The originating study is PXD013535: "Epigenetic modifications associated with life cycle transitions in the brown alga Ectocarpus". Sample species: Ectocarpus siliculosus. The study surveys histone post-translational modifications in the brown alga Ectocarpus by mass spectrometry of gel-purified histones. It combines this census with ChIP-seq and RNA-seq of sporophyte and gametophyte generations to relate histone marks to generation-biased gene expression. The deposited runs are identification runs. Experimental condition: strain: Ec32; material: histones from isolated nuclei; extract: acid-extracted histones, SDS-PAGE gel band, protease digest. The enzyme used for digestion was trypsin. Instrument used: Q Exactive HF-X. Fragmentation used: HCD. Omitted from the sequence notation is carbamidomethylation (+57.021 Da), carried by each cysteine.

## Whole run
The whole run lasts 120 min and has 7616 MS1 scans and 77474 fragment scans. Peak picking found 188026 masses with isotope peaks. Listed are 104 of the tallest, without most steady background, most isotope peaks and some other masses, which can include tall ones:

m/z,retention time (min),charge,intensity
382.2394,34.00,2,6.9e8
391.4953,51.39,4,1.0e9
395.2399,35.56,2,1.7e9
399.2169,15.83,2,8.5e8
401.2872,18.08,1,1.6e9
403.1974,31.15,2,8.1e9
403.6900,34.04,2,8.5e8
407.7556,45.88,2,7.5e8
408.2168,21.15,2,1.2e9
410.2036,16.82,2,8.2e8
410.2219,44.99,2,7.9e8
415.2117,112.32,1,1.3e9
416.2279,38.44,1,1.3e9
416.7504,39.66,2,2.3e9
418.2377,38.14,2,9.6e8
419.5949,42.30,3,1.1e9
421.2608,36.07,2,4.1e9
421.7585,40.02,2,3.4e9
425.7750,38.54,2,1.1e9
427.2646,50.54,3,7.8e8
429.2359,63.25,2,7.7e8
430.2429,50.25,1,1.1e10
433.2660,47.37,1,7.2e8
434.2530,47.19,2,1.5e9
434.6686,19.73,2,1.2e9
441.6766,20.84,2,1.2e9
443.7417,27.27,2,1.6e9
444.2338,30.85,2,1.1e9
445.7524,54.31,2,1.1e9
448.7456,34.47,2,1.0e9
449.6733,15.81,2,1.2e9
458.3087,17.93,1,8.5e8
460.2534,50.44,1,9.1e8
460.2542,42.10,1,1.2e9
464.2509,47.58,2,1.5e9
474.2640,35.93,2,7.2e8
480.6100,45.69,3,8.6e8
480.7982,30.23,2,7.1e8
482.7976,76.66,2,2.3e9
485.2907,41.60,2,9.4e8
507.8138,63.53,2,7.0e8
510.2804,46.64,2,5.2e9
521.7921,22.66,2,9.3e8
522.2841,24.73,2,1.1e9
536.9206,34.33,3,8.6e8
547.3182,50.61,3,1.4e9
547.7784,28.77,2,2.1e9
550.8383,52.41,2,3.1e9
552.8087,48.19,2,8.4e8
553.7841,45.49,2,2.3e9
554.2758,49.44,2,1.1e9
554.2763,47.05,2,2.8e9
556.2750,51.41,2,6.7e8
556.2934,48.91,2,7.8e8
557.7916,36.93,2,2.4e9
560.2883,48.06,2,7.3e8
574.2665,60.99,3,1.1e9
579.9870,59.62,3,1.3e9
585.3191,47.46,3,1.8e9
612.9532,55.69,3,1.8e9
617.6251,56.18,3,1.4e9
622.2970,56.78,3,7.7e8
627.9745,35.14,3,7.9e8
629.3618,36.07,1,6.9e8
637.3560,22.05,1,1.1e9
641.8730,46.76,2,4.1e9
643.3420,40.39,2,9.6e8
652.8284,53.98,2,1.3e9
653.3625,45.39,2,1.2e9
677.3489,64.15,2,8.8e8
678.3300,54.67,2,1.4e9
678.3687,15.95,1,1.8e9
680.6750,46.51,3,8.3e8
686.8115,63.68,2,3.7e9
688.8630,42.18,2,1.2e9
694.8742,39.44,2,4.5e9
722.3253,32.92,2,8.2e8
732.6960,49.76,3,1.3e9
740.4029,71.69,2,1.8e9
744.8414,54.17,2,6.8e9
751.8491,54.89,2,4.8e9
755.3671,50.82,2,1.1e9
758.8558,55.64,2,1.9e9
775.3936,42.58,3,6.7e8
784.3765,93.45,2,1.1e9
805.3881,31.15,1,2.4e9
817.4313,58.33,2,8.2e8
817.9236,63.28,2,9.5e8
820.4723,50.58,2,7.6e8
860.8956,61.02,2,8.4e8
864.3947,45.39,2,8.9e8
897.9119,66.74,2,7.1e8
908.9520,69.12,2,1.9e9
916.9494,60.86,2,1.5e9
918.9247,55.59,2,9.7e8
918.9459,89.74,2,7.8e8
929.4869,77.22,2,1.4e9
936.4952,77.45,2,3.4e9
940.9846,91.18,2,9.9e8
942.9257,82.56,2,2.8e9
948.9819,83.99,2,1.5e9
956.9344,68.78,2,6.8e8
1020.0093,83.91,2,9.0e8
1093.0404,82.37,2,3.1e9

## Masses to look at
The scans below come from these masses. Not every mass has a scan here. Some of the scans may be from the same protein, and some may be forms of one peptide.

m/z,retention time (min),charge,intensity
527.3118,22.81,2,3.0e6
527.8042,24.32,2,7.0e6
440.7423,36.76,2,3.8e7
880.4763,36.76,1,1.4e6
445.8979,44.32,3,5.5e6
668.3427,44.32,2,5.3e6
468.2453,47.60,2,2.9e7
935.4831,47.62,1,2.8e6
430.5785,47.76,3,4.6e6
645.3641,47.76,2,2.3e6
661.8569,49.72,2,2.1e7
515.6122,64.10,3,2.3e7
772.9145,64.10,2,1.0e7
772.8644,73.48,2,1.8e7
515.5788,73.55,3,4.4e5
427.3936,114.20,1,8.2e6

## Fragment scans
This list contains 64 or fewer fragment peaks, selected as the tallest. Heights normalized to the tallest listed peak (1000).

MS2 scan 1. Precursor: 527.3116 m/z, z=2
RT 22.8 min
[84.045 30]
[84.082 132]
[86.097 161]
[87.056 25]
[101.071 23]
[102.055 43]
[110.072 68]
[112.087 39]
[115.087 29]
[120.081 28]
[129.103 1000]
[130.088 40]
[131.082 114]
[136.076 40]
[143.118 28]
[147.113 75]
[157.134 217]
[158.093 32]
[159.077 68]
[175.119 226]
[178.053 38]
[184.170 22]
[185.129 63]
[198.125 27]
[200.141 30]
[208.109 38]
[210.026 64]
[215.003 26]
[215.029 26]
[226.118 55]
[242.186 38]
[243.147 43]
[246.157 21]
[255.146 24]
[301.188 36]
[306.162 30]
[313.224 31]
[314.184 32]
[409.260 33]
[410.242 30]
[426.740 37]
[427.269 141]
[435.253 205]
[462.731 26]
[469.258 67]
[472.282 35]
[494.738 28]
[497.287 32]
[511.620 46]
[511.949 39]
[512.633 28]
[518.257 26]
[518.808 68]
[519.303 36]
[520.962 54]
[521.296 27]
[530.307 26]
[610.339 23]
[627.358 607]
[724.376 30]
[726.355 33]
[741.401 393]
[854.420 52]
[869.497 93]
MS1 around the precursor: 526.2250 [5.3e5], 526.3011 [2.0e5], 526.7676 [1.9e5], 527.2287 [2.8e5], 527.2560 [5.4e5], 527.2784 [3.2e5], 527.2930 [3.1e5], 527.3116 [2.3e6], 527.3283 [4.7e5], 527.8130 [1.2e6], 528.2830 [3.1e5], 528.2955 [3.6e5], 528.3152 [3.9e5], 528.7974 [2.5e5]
Suggested sequence: ALKNPNGIAR
Estimated probability: 99%
Not ruled out: none close
Source protein: Glutathione peroxidase (GPX, D7G2W3)
Labelled peaks: {"imm(K-NH3)": 84.08, "imm(L/I)": 86.10, "imm(N)": 87.06, "imm(R-NH3)": 112.09, "a2": 157.13, "y1-NH3": 158.09, "y1": 175.12, "b2": 185.13, "int. LK": 242.19, "int. KN": 243.15, "y2": 246.16, "b3": 313.22, "y6^2+": 314.18, "b4-H2O": 409.26, "b4-NH3": 410.24, "y8-NH3^2+": 426.74, "b4": 427.27, "y8^2+": 435.25, "y5": 530.31, "y6": 627.36, "y7-NH3": 724.38, "y7": 741.40, "y8": 869.50}

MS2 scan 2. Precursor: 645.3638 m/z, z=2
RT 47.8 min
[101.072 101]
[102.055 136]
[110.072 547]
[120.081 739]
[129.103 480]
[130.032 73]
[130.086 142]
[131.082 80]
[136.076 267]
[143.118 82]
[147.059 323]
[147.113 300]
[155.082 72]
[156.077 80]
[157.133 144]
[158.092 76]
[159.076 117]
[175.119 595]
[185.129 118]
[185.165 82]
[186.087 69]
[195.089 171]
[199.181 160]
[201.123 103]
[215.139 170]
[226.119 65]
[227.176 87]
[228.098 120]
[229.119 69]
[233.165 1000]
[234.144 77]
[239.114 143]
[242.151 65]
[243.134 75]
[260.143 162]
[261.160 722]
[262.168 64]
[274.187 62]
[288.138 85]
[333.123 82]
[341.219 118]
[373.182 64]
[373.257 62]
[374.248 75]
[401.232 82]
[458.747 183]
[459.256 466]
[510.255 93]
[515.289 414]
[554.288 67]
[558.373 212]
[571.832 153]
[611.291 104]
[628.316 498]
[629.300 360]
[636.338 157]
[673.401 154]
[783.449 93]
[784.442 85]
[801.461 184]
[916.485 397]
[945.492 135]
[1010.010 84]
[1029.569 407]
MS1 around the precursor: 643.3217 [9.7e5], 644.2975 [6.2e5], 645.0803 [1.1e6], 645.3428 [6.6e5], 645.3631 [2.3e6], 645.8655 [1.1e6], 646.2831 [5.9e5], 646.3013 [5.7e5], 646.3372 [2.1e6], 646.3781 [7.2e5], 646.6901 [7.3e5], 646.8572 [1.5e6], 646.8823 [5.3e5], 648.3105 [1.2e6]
Suggested sequence: FLLDQDGKVVR
Estimated probability: 99%
Not ruled out: none close
Source protein: Glutathione peroxidase (GPX, D7G2W3)
Labelled peaks: {"imm(Q)": 101.07, "imm(F)": 120.08, "y1-NH3": 158.09, "y1": 175.12, "int. LL-CO": 199.18, "int. LD-CO": 201.12, "int. LL": 227.18, "int. LD": 229.12, "a2": 233.17, "b2": 261.16, "y2": 274.19, "y3": 373.26, "b3": 374.25, "y7^2+": 401.23, "y8^2+": 458.75, "y9^2+": 515.29, "y5": 558.37, "y10^2+": 571.83, "y6": 673.40, "y7-H2O": 783.45, "y7": 801.46, "y8": 916.49, "y9": 1029.57}

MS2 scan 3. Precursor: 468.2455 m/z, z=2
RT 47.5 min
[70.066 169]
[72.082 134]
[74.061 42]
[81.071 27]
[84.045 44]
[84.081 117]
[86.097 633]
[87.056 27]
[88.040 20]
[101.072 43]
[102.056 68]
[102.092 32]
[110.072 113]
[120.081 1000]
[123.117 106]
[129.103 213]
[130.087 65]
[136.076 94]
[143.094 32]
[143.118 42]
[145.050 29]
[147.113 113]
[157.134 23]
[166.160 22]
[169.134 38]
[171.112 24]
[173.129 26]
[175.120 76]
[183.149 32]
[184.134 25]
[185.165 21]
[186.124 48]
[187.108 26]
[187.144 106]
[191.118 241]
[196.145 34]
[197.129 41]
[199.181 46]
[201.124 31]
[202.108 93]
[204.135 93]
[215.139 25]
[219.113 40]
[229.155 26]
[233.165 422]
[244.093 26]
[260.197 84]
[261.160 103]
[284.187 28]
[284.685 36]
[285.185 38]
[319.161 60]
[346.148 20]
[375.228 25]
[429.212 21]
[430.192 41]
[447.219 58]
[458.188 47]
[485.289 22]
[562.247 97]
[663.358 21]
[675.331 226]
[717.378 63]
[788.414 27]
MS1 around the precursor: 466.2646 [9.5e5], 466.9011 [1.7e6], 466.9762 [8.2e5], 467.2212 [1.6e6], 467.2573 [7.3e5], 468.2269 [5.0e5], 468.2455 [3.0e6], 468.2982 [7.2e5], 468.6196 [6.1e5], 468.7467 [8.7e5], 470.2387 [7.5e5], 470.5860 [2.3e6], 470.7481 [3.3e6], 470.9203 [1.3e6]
Compared with scan 2, this peptide measures about 354.24 Da lighter. Recurring here: scan 2's b2. Moved by the same mass: that scan's y5 to 204.14 (y2 here), y6 to 319.16 (y3 here), y7 to 447.22 (y4 here), y8 to 562.25 (y5 here), y9 to 675.33 (y6 here).
Suggested sequence: FLLDQDGK
Estimated probability: 99%
Not ruled out: none close
Source protein: Glutathione peroxidase (GPX, D7G2W3)
Labelled peaks: {"imm(Q-NH3)": 84.05, "imm(K-NH3)": 84.08, "imm(L/I)": 86.10, "imm(D)": 88.04, "imm(Q)": 101.07, "imm(F)": 120.08, "y1-H2O": 129.10, "y1-NH3": 130.09, "y1": 147.11, "y2-H2O": 186.12, "y2-NH3": 187.11, "y2": 204.14, "a2": 233.17, "int. DQ": 244.09, "b2": 261.16, "y3": 319.16, "y4-H2O": 429.21, "y4-NH3": 430.19, "y4": 447.22, "y5": 562.25, "y6": 675.33, "y7": 788.41}

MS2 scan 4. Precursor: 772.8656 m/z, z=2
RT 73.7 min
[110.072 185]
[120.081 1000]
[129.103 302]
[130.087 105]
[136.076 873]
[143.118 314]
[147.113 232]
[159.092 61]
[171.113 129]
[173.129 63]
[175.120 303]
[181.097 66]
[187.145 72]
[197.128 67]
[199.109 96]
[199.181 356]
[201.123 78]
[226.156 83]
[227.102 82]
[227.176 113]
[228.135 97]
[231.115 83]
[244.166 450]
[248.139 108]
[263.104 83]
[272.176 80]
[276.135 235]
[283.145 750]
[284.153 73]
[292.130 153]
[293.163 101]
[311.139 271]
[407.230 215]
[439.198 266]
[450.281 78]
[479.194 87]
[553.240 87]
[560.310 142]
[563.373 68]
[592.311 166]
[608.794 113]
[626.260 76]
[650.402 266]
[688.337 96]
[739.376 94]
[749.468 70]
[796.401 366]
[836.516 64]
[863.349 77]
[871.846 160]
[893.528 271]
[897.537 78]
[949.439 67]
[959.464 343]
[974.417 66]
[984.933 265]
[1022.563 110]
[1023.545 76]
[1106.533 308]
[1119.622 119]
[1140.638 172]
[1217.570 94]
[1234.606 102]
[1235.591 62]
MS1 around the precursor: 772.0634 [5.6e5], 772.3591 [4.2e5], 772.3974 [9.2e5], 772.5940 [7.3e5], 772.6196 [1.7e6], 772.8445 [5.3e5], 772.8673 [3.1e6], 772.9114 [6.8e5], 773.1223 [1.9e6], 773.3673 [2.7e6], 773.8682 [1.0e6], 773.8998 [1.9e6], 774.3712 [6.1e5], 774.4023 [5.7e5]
Suggested sequence: FYQFYGFGQYPK
Estimated probability: 99%
Not ruled out: none close
Source protein: Glutathione peroxidase (GPX, D7G2W3)
Labelled peaks: {"imm(F)": 120.08, "y1-H2O": 129.10, "y1-NH3": 130.09, "imm(Y)": 136.08, "y1": 147.11, "y2-H2O": 226.16, "y2": 244.17, "int. QF-CO": 248.14, "int. QF": 276.14, "a2": 283.15, "int. YQ": 292.13, "b2": 311.14, "y3": 407.23, "b3": 439.20, "y5": 592.31, "y6": 739.38, "y7": 796.40, "y8": 959.46, "y9": 1106.53, "y10-NH3": 1217.57}

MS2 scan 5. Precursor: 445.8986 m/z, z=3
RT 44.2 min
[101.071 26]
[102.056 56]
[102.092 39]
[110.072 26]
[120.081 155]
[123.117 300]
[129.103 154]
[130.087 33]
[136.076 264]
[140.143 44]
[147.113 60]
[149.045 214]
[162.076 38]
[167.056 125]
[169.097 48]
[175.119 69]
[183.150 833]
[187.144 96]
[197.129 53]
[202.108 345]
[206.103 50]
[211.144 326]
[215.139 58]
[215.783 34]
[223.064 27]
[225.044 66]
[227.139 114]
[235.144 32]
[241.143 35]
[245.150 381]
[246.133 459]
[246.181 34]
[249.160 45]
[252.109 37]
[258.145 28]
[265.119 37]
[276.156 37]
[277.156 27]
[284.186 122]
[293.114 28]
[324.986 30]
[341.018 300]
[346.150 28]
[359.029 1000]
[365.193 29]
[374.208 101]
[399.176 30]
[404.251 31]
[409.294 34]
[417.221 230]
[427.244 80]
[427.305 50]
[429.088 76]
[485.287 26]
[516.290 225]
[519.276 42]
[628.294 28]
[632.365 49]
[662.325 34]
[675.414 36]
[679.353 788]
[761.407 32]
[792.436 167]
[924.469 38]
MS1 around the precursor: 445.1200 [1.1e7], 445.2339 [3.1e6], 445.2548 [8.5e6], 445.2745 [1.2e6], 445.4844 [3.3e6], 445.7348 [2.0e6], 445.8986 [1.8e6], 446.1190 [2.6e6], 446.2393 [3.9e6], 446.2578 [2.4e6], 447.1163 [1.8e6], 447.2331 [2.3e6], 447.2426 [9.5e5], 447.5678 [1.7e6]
Suggested sequence: KLEAADFEADVK
Estimated probability: 60%
Not ruled out: another sequence or form (40%)
Source protein: Glutathione peroxidase (GPX, D7G2W3), if the peptide is right
Labelled peaks: {"imm(E)": 102.06, "imm(F)": 120.08, "y1-H2O": 129.10, "y1-NH3": 130.09, "y1": 147.11, "y2": 246.18}
Likely co-fragmented peptide: INHFTQIYELDKEK/4 at m/z 445.23, with y2 276.16, b3 365.19, y3 404.25, y4 519.28, y5 632.37, y6 761.41, y7 924.47

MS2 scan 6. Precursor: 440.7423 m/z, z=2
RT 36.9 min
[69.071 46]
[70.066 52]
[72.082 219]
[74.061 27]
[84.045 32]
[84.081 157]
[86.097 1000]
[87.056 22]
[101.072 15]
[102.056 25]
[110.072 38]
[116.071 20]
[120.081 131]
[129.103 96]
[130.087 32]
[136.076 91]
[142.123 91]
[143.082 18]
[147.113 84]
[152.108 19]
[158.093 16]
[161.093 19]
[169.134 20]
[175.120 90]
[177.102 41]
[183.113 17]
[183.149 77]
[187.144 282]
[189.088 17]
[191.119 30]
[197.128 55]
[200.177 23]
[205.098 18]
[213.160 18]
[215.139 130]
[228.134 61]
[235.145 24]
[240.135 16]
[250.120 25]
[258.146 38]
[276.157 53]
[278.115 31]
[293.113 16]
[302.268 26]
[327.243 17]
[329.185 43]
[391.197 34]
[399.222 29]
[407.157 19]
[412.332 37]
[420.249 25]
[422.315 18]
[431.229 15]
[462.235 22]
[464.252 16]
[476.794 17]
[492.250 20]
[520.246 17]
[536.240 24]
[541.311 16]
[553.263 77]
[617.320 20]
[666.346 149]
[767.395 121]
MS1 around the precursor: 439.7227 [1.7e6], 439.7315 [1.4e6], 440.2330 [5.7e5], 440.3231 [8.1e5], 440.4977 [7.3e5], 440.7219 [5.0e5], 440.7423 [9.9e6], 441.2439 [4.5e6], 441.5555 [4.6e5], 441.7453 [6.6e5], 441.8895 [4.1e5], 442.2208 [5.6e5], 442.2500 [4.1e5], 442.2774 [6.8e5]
Suggested sequence: ITLNYEK
Estimated probability: 85%
Not ruled out: another sequence or form (15%)
Source protein: Glutathione peroxidase (GPX, D7G2W3)
Labelled peaks: {"imm(T)": 74.06, "imm(E-H2O)": 84.05, "imm(K-NH3)": 84.08, "imm(L/I)": 86.10, "imm(N)": 87.06, "imm(E)": 102.06, "y1-H2O": 129.10, "y1-NH3": 130.09, "imm(Y)": 136.08, "y1": 147.11, "a2": 187.14, "b2-H2O": 197.13, "b2": 215.14, "int. LN": 228.13, "int. NY-CO": 250.12, "y2-H2O": 258.15, "y2": 276.16, "int. NY": 278.12, "int. YE": 293.11, "int. TLN": 329.19, "int. LNY": 391.20, "int. NYE": 407.16, "int. TLNY": 492.25, "y4-NH3": 536.24, "y4": 553.26, "y5": 666.35, "y6": 767.40}

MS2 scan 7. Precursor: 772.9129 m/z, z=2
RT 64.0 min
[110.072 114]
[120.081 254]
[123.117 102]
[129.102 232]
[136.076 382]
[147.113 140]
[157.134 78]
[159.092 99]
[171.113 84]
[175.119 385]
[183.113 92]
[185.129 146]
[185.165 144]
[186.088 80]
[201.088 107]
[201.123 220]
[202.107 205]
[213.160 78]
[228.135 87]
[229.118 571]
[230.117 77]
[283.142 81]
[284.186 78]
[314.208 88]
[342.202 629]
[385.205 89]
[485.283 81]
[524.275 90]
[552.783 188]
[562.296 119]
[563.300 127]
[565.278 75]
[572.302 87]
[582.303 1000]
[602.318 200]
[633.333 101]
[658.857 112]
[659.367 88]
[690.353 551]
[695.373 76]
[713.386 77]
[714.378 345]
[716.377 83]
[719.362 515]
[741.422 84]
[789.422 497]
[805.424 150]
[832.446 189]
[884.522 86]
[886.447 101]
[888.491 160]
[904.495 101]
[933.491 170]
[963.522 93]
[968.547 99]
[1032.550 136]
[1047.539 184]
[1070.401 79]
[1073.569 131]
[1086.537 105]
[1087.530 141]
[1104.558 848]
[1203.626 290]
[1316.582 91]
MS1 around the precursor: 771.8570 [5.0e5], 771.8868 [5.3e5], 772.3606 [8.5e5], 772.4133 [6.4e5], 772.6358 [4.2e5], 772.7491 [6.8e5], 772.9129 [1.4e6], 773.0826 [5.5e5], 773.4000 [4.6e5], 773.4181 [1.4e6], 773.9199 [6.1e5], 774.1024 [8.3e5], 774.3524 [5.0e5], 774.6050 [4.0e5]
Suggested sequence: IDIVGNTIHPFYR
Estimated probability: 99%
Not ruled out: none close
Source protein: Glutathione peroxidase (GPX, D7G2W3)
Labelled peaks: {"imm(H)": 110.07, "imm(F)": 120.08, "imm(Y)": 136.08, "y1": 175.12, "int. IV-CO": 185.17, "a2": 201.12, "int. IV": 213.16, "b2": 229.12, "a3": 314.21, "b3": 342.20, "int. DIVG": 385.21, "y8^2+": 524.28, "y9^2+": 552.78, "y4-NH3": 565.28, "y4": 582.30, "y10^2+": 602.32, "y11^2+": 658.86, "b7-H2O": 695.37, "b7": 713.39, "y12^2+": 716.38, "y5": 719.36, "y6": 832.45, "y7": 933.49, "b9": 963.52, "y8": 1047.54, "y9-NH3": 1087.53, "y9": 1104.56, "y10": 1203.63}

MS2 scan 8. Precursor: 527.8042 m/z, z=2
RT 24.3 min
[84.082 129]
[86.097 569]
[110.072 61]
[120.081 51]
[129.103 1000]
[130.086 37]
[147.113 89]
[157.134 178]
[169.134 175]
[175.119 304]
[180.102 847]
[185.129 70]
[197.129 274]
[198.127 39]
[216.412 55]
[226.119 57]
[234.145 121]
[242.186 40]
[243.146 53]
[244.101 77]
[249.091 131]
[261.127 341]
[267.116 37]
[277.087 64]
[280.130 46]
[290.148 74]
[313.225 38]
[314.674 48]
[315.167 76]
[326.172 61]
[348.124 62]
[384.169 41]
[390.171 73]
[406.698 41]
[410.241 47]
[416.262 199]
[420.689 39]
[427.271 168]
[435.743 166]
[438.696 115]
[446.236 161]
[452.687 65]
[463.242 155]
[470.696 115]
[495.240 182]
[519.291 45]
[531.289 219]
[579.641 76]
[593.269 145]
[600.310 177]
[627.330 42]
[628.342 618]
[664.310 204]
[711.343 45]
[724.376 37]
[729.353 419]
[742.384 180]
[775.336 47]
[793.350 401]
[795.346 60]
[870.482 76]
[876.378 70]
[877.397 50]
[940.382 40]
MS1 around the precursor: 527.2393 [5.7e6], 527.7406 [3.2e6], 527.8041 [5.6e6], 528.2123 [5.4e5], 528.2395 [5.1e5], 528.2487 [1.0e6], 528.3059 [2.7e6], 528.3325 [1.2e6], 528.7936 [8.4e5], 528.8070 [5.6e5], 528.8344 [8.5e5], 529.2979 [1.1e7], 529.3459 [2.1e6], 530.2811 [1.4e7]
Compared with scan 1, this peptide measures about 0.99 Da heavier. Shared peaks include that scan's b2, b3, b4 and y1. Shifted by that mass, divided by the ion's charge: that scan's y5 to 531.29, y6 to 628.34, y6^2+ to 314.67, y7 to 742.38, y8 to 870.48.
Suggested sequence: ALKNPN(deam)GIAR
Estimated probability: 99%
Not ruled out: none close
Source protein: Glutathione peroxidase (GPX, D7G2W3)
Labelled peaks: {"imm(K-NH3)": 84.08, "imm(L/I)": 86.10, "a2": 157.13, "y1": 175.12, "b2": 185.13, "b3": 313.23, "y6^2+": 314.67, "b4-NH3": 410.24, "y4": 416.26, "b4": 427.27, "y8^2+": 435.74, "parent-NH3^2+": 519.29, "y5": 531.29, "y6": 628.34, "y7": 742.38, "y8": 870.48}

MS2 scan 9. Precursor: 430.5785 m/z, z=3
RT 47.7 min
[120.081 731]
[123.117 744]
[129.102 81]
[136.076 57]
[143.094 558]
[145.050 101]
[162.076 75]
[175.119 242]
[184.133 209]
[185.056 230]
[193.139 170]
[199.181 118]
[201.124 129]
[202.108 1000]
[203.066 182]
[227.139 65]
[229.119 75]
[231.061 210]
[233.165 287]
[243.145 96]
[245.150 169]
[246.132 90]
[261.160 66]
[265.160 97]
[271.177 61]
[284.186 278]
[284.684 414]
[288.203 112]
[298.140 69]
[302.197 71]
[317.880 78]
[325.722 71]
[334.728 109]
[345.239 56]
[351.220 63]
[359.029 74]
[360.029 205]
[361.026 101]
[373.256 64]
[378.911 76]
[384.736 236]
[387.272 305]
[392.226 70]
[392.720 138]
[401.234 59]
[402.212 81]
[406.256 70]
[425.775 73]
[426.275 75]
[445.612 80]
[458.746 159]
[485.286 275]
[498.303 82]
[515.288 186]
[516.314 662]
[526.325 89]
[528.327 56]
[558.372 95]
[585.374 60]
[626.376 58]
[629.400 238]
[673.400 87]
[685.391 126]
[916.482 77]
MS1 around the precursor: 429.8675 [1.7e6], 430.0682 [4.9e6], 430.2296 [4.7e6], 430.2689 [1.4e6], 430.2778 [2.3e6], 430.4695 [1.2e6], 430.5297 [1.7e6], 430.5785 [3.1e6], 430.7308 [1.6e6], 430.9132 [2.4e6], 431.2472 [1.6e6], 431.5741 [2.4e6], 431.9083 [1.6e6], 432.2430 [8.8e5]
Same neutral mass as scan 2, at another charge and at about the same time. The peaks in common include scan 2's y1, y3, y5, y6, y7^2+, y8, y8^2+ and y9^2+.
Suggested sequence: FLLDQDGKVVR
Estimated probability: 99%
Not ruled out: none close
Source protein: Glutathione peroxidase (GPX, D7G2W3)
Labelled peaks: {"imm(F)": 120.08, "y1": 175.12, "a2": 233.17, "b2": 261.16, "y5-NH3^2+": 271.18, "y3": 373.26, "y7-H2O^2+": 392.23, "y7-NH3^2+": 392.72, "y7^2+": 401.23, "y8^2+": 458.75, "y9^2+": 515.29, "y5": 558.37, "y6": 673.40, "y8": 916.48}

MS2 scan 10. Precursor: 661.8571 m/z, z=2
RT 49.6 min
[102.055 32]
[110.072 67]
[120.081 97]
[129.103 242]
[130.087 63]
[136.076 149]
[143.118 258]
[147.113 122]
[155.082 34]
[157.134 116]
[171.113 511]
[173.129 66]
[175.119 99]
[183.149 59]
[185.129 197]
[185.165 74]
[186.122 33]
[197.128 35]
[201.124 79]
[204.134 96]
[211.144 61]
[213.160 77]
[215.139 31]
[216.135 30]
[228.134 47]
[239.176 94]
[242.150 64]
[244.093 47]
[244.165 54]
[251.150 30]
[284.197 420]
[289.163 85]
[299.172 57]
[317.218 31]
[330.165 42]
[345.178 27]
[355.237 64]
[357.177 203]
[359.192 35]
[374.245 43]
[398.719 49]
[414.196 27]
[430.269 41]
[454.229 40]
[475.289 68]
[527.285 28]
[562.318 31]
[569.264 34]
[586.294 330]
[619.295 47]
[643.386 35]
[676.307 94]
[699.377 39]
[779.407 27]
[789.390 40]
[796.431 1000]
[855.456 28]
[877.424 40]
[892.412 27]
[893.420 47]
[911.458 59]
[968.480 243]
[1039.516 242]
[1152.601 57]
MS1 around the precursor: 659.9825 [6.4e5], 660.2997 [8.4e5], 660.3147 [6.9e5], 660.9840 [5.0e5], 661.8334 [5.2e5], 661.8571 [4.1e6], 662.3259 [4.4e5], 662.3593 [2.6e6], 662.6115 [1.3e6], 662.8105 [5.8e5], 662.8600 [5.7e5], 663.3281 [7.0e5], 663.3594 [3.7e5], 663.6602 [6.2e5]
Suggested sequence: AVIAGDPLPAENR
Estimated probability: 99%
Not ruled out: none close
Source protein: Glutathione peroxidase (GPX, D7G2W3)
Labelled peaks: {"imm(E)": 102.06, "a2": 143.12, "int. IA-CO": 157.13, "b2": 171.11, "y1": 175.12, "int. PL-CO": 183.15, "int. IA": 185.13, "int. VI-CO": 185.17, "int. PL": 211.14, "int. VI": 213.16, "int. IAG": 242.15, "int. EN": 244.09, "b3": 284.20, "y2": 289.16, "b4": 355.24, "int. IAGD": 357.18, "y7^2+": 398.72, "b6": 527.29, "y5-NH3": 569.26, "y5": 586.29, "y6": 699.38, "y7-NH3": 779.41, "y7": 796.43, "y8": 911.46, "y9": 968.48, "y10": 1039.52, "y11": 1152.60}

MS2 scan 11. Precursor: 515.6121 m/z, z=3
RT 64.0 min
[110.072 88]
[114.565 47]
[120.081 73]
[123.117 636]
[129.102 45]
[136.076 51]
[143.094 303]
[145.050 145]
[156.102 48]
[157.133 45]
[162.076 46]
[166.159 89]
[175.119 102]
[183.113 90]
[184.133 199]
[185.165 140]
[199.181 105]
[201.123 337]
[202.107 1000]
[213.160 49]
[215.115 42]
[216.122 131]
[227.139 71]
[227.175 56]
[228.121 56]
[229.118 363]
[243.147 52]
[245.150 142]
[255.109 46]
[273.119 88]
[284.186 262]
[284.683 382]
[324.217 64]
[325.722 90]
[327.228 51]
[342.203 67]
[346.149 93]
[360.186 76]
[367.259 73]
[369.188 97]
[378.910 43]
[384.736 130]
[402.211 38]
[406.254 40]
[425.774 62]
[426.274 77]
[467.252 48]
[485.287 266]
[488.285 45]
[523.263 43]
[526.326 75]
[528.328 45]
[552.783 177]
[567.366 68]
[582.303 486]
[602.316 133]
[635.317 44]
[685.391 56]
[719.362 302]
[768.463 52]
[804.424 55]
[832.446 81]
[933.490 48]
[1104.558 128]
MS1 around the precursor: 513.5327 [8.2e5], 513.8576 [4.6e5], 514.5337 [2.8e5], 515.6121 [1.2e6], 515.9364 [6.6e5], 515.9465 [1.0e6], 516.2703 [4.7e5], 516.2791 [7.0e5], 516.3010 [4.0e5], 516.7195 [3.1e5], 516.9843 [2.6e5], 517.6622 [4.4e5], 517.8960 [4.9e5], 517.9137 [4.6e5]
Same neutral mass as scan 7, in a different charge state and at about the same time. The peaks in common include that scan's y1, y4, y5, y6, y7, y9, y9^2+ and y10^2+.
Suggested sequence: IDIVGNTIHPFYR
Estimated probability: 99%
Not ruled out: none close
Source protein: Glutathione peroxidase (GPX, D7G2W3)
Labelled peaks: {"imm(H)": 110.07, "imm(F)": 120.08, "imm(Y)": 136.08, "y1": 175.12, "a2": 201.12, "b2": 229.12, "int. GNT-H2O": 255.11, "int. GNT": 273.12, "b3": 342.20, "y5^2+": 360.19, "y7^2+": 467.25, "y9^2+": 552.78, "y4": 582.30, "y10^2+": 602.32, "y5": 719.36, "y6": 832.45, "y7": 933.49, "y9": 1104.56}

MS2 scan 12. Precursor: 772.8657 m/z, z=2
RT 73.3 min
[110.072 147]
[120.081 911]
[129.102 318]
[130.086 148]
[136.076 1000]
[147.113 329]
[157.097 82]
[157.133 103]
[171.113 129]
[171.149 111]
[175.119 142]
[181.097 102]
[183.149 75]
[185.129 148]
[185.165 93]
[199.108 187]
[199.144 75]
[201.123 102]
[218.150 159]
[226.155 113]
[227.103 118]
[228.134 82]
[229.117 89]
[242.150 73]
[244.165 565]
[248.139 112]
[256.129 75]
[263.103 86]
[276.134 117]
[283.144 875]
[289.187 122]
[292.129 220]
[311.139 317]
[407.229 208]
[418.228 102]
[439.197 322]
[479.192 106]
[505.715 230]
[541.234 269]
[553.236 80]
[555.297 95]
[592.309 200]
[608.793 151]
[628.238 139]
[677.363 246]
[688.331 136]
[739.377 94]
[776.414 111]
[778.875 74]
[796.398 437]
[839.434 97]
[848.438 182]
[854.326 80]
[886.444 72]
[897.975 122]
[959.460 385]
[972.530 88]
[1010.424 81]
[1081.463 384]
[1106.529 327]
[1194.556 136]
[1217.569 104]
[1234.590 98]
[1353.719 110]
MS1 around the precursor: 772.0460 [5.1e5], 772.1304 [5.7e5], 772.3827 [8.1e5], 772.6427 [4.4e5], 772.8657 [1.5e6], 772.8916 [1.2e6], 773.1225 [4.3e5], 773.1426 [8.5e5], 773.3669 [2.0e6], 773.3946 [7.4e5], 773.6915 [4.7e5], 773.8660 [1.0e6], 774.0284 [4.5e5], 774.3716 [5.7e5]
Same precursor as scan 4 and at about the same time. Shared peaks include that scan's y1, y2, y3, y5, y6, y7, y8 and y9.
Suggested sequence: FYQFYGFGQYPK
Estimated probability: 99%
Not ruled out: none close
Source protein: Glutathione peroxidase (GPX, D7G2W3)
Labelled peaks: {"imm(F)": 120.08, "y1-H2O": 129.10, "y1-NH3": 130.09, "imm(Y)": 136.08, "y1": 147.11, "y2-H2O": 226.16, "y2": 244.17, "int. QF-CO": 248.14, "int. QF": 276.13, "a2": 283.14, "int. YQ": 292.13, "b2": 311.14, "y3": 407.23, "b3": 439.20, "y5": 592.31, "y6": 739.38, "y7": 796.40, "y8": 959.46, "y9": 1106.53, "y10-NH3": 1217.57, "y10": 1234.59}
Likely co-fragmented peptide: EM(ox)VHDPEVGAIVVGSPTPFHAEQIIEAAK/4 at m/z 772.64, with y2 218.15, y3 289.19, y4 418.23, b5 628.24, y9 972.53, b9 1010.42, b10 1081.46, y12 1353.72

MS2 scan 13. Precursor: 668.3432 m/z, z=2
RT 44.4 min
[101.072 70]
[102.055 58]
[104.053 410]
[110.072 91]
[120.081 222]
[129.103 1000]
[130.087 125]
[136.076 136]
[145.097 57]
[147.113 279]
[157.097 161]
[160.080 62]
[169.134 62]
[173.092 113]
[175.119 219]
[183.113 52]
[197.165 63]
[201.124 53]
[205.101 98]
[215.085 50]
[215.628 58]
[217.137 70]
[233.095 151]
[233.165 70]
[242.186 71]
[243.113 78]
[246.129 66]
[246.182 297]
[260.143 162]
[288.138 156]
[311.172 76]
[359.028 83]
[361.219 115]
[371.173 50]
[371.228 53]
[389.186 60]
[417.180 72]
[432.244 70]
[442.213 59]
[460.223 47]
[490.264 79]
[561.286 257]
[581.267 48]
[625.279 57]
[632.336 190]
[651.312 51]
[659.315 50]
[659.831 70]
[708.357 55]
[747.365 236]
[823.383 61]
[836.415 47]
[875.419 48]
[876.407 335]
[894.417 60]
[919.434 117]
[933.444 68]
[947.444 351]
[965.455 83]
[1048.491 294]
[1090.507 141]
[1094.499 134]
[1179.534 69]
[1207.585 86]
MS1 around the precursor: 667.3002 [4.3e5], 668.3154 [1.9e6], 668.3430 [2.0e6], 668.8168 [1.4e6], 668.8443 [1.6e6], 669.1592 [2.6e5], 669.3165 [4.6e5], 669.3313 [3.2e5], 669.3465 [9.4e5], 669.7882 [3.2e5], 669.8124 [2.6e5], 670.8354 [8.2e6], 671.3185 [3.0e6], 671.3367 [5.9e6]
Suggested sequence: KLEAADFEADVK
Estimated probability: 99%
Not ruled out: none close
Source protein: Glutathione peroxidase (GPX, D7G2W3)
Labelled peaks: {"imm(E)": 102.06, "imm(F)": 120.08, "y1-H2O": 129.10, "y1-NH3": 130.09, "y1": 147.11, "b2": 242.19, "y2": 246.18, "b3": 371.23, "y4": 432.24, "y5": 561.29, "parent-NH3^2+": 659.83, "y6": 708.36, "y7": 823.38, "y8-H2O": 876.41, "y8": 894.42, "y9-H2O": 947.44, "y9": 965.46, "b10": 1090.51, "y10": 1094.50, "y11": 1207.59}
Likely co-fragmented peptide: GVMTAEDAAESVR/2 at m/z 668.32, with b2 157.10, y1 175.12, b3 288.14, y3 361.22, b4 389.19, b5 460.22, y4 490.26, y6 632.34, y7 747.37, y10 1048.49, y11 1179.53

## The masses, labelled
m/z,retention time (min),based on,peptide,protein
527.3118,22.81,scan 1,ALKNPNGIAR,GPX
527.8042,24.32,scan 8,ALKNPN(deam)GIAR,GPX
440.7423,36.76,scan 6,ITLNYEK,GPX
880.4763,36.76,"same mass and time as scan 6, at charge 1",ITLNYEK,GPX
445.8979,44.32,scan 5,KLEAADFEADVK (uncertain),"GPX, if the peptide is right"
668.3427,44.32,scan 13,KLEAADFEADVK,GPX
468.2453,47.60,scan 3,FLLDQDGK,GPX
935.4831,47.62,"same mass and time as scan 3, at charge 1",FLLDQDGK,GPX
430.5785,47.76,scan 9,FLLDQDGKVVR,GPX
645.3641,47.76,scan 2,FLLDQDGKVVR,GPX
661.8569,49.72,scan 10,AVIAGDPLPAENR,GPX
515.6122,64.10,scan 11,IDIVGNTIHPFYR,GPX
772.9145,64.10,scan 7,IDIVGNTIHPFYR,GPX
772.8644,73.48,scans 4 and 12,FYQFYGFGQYPK,GPX
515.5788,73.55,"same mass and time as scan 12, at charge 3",FYQFYGFGQYPK,GPX
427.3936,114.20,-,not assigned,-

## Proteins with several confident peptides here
- Scans 1, 2, 3, 4, 6, 7, 8, 9, 10, 11, 12 and 13: 8 peptides of Glutathione peroxidase (GPX, D7G2W3). These scans cover residues 170-181, 188-200, 205-232 and 237-261 of its 290 residues. Scan 5 may belong here too.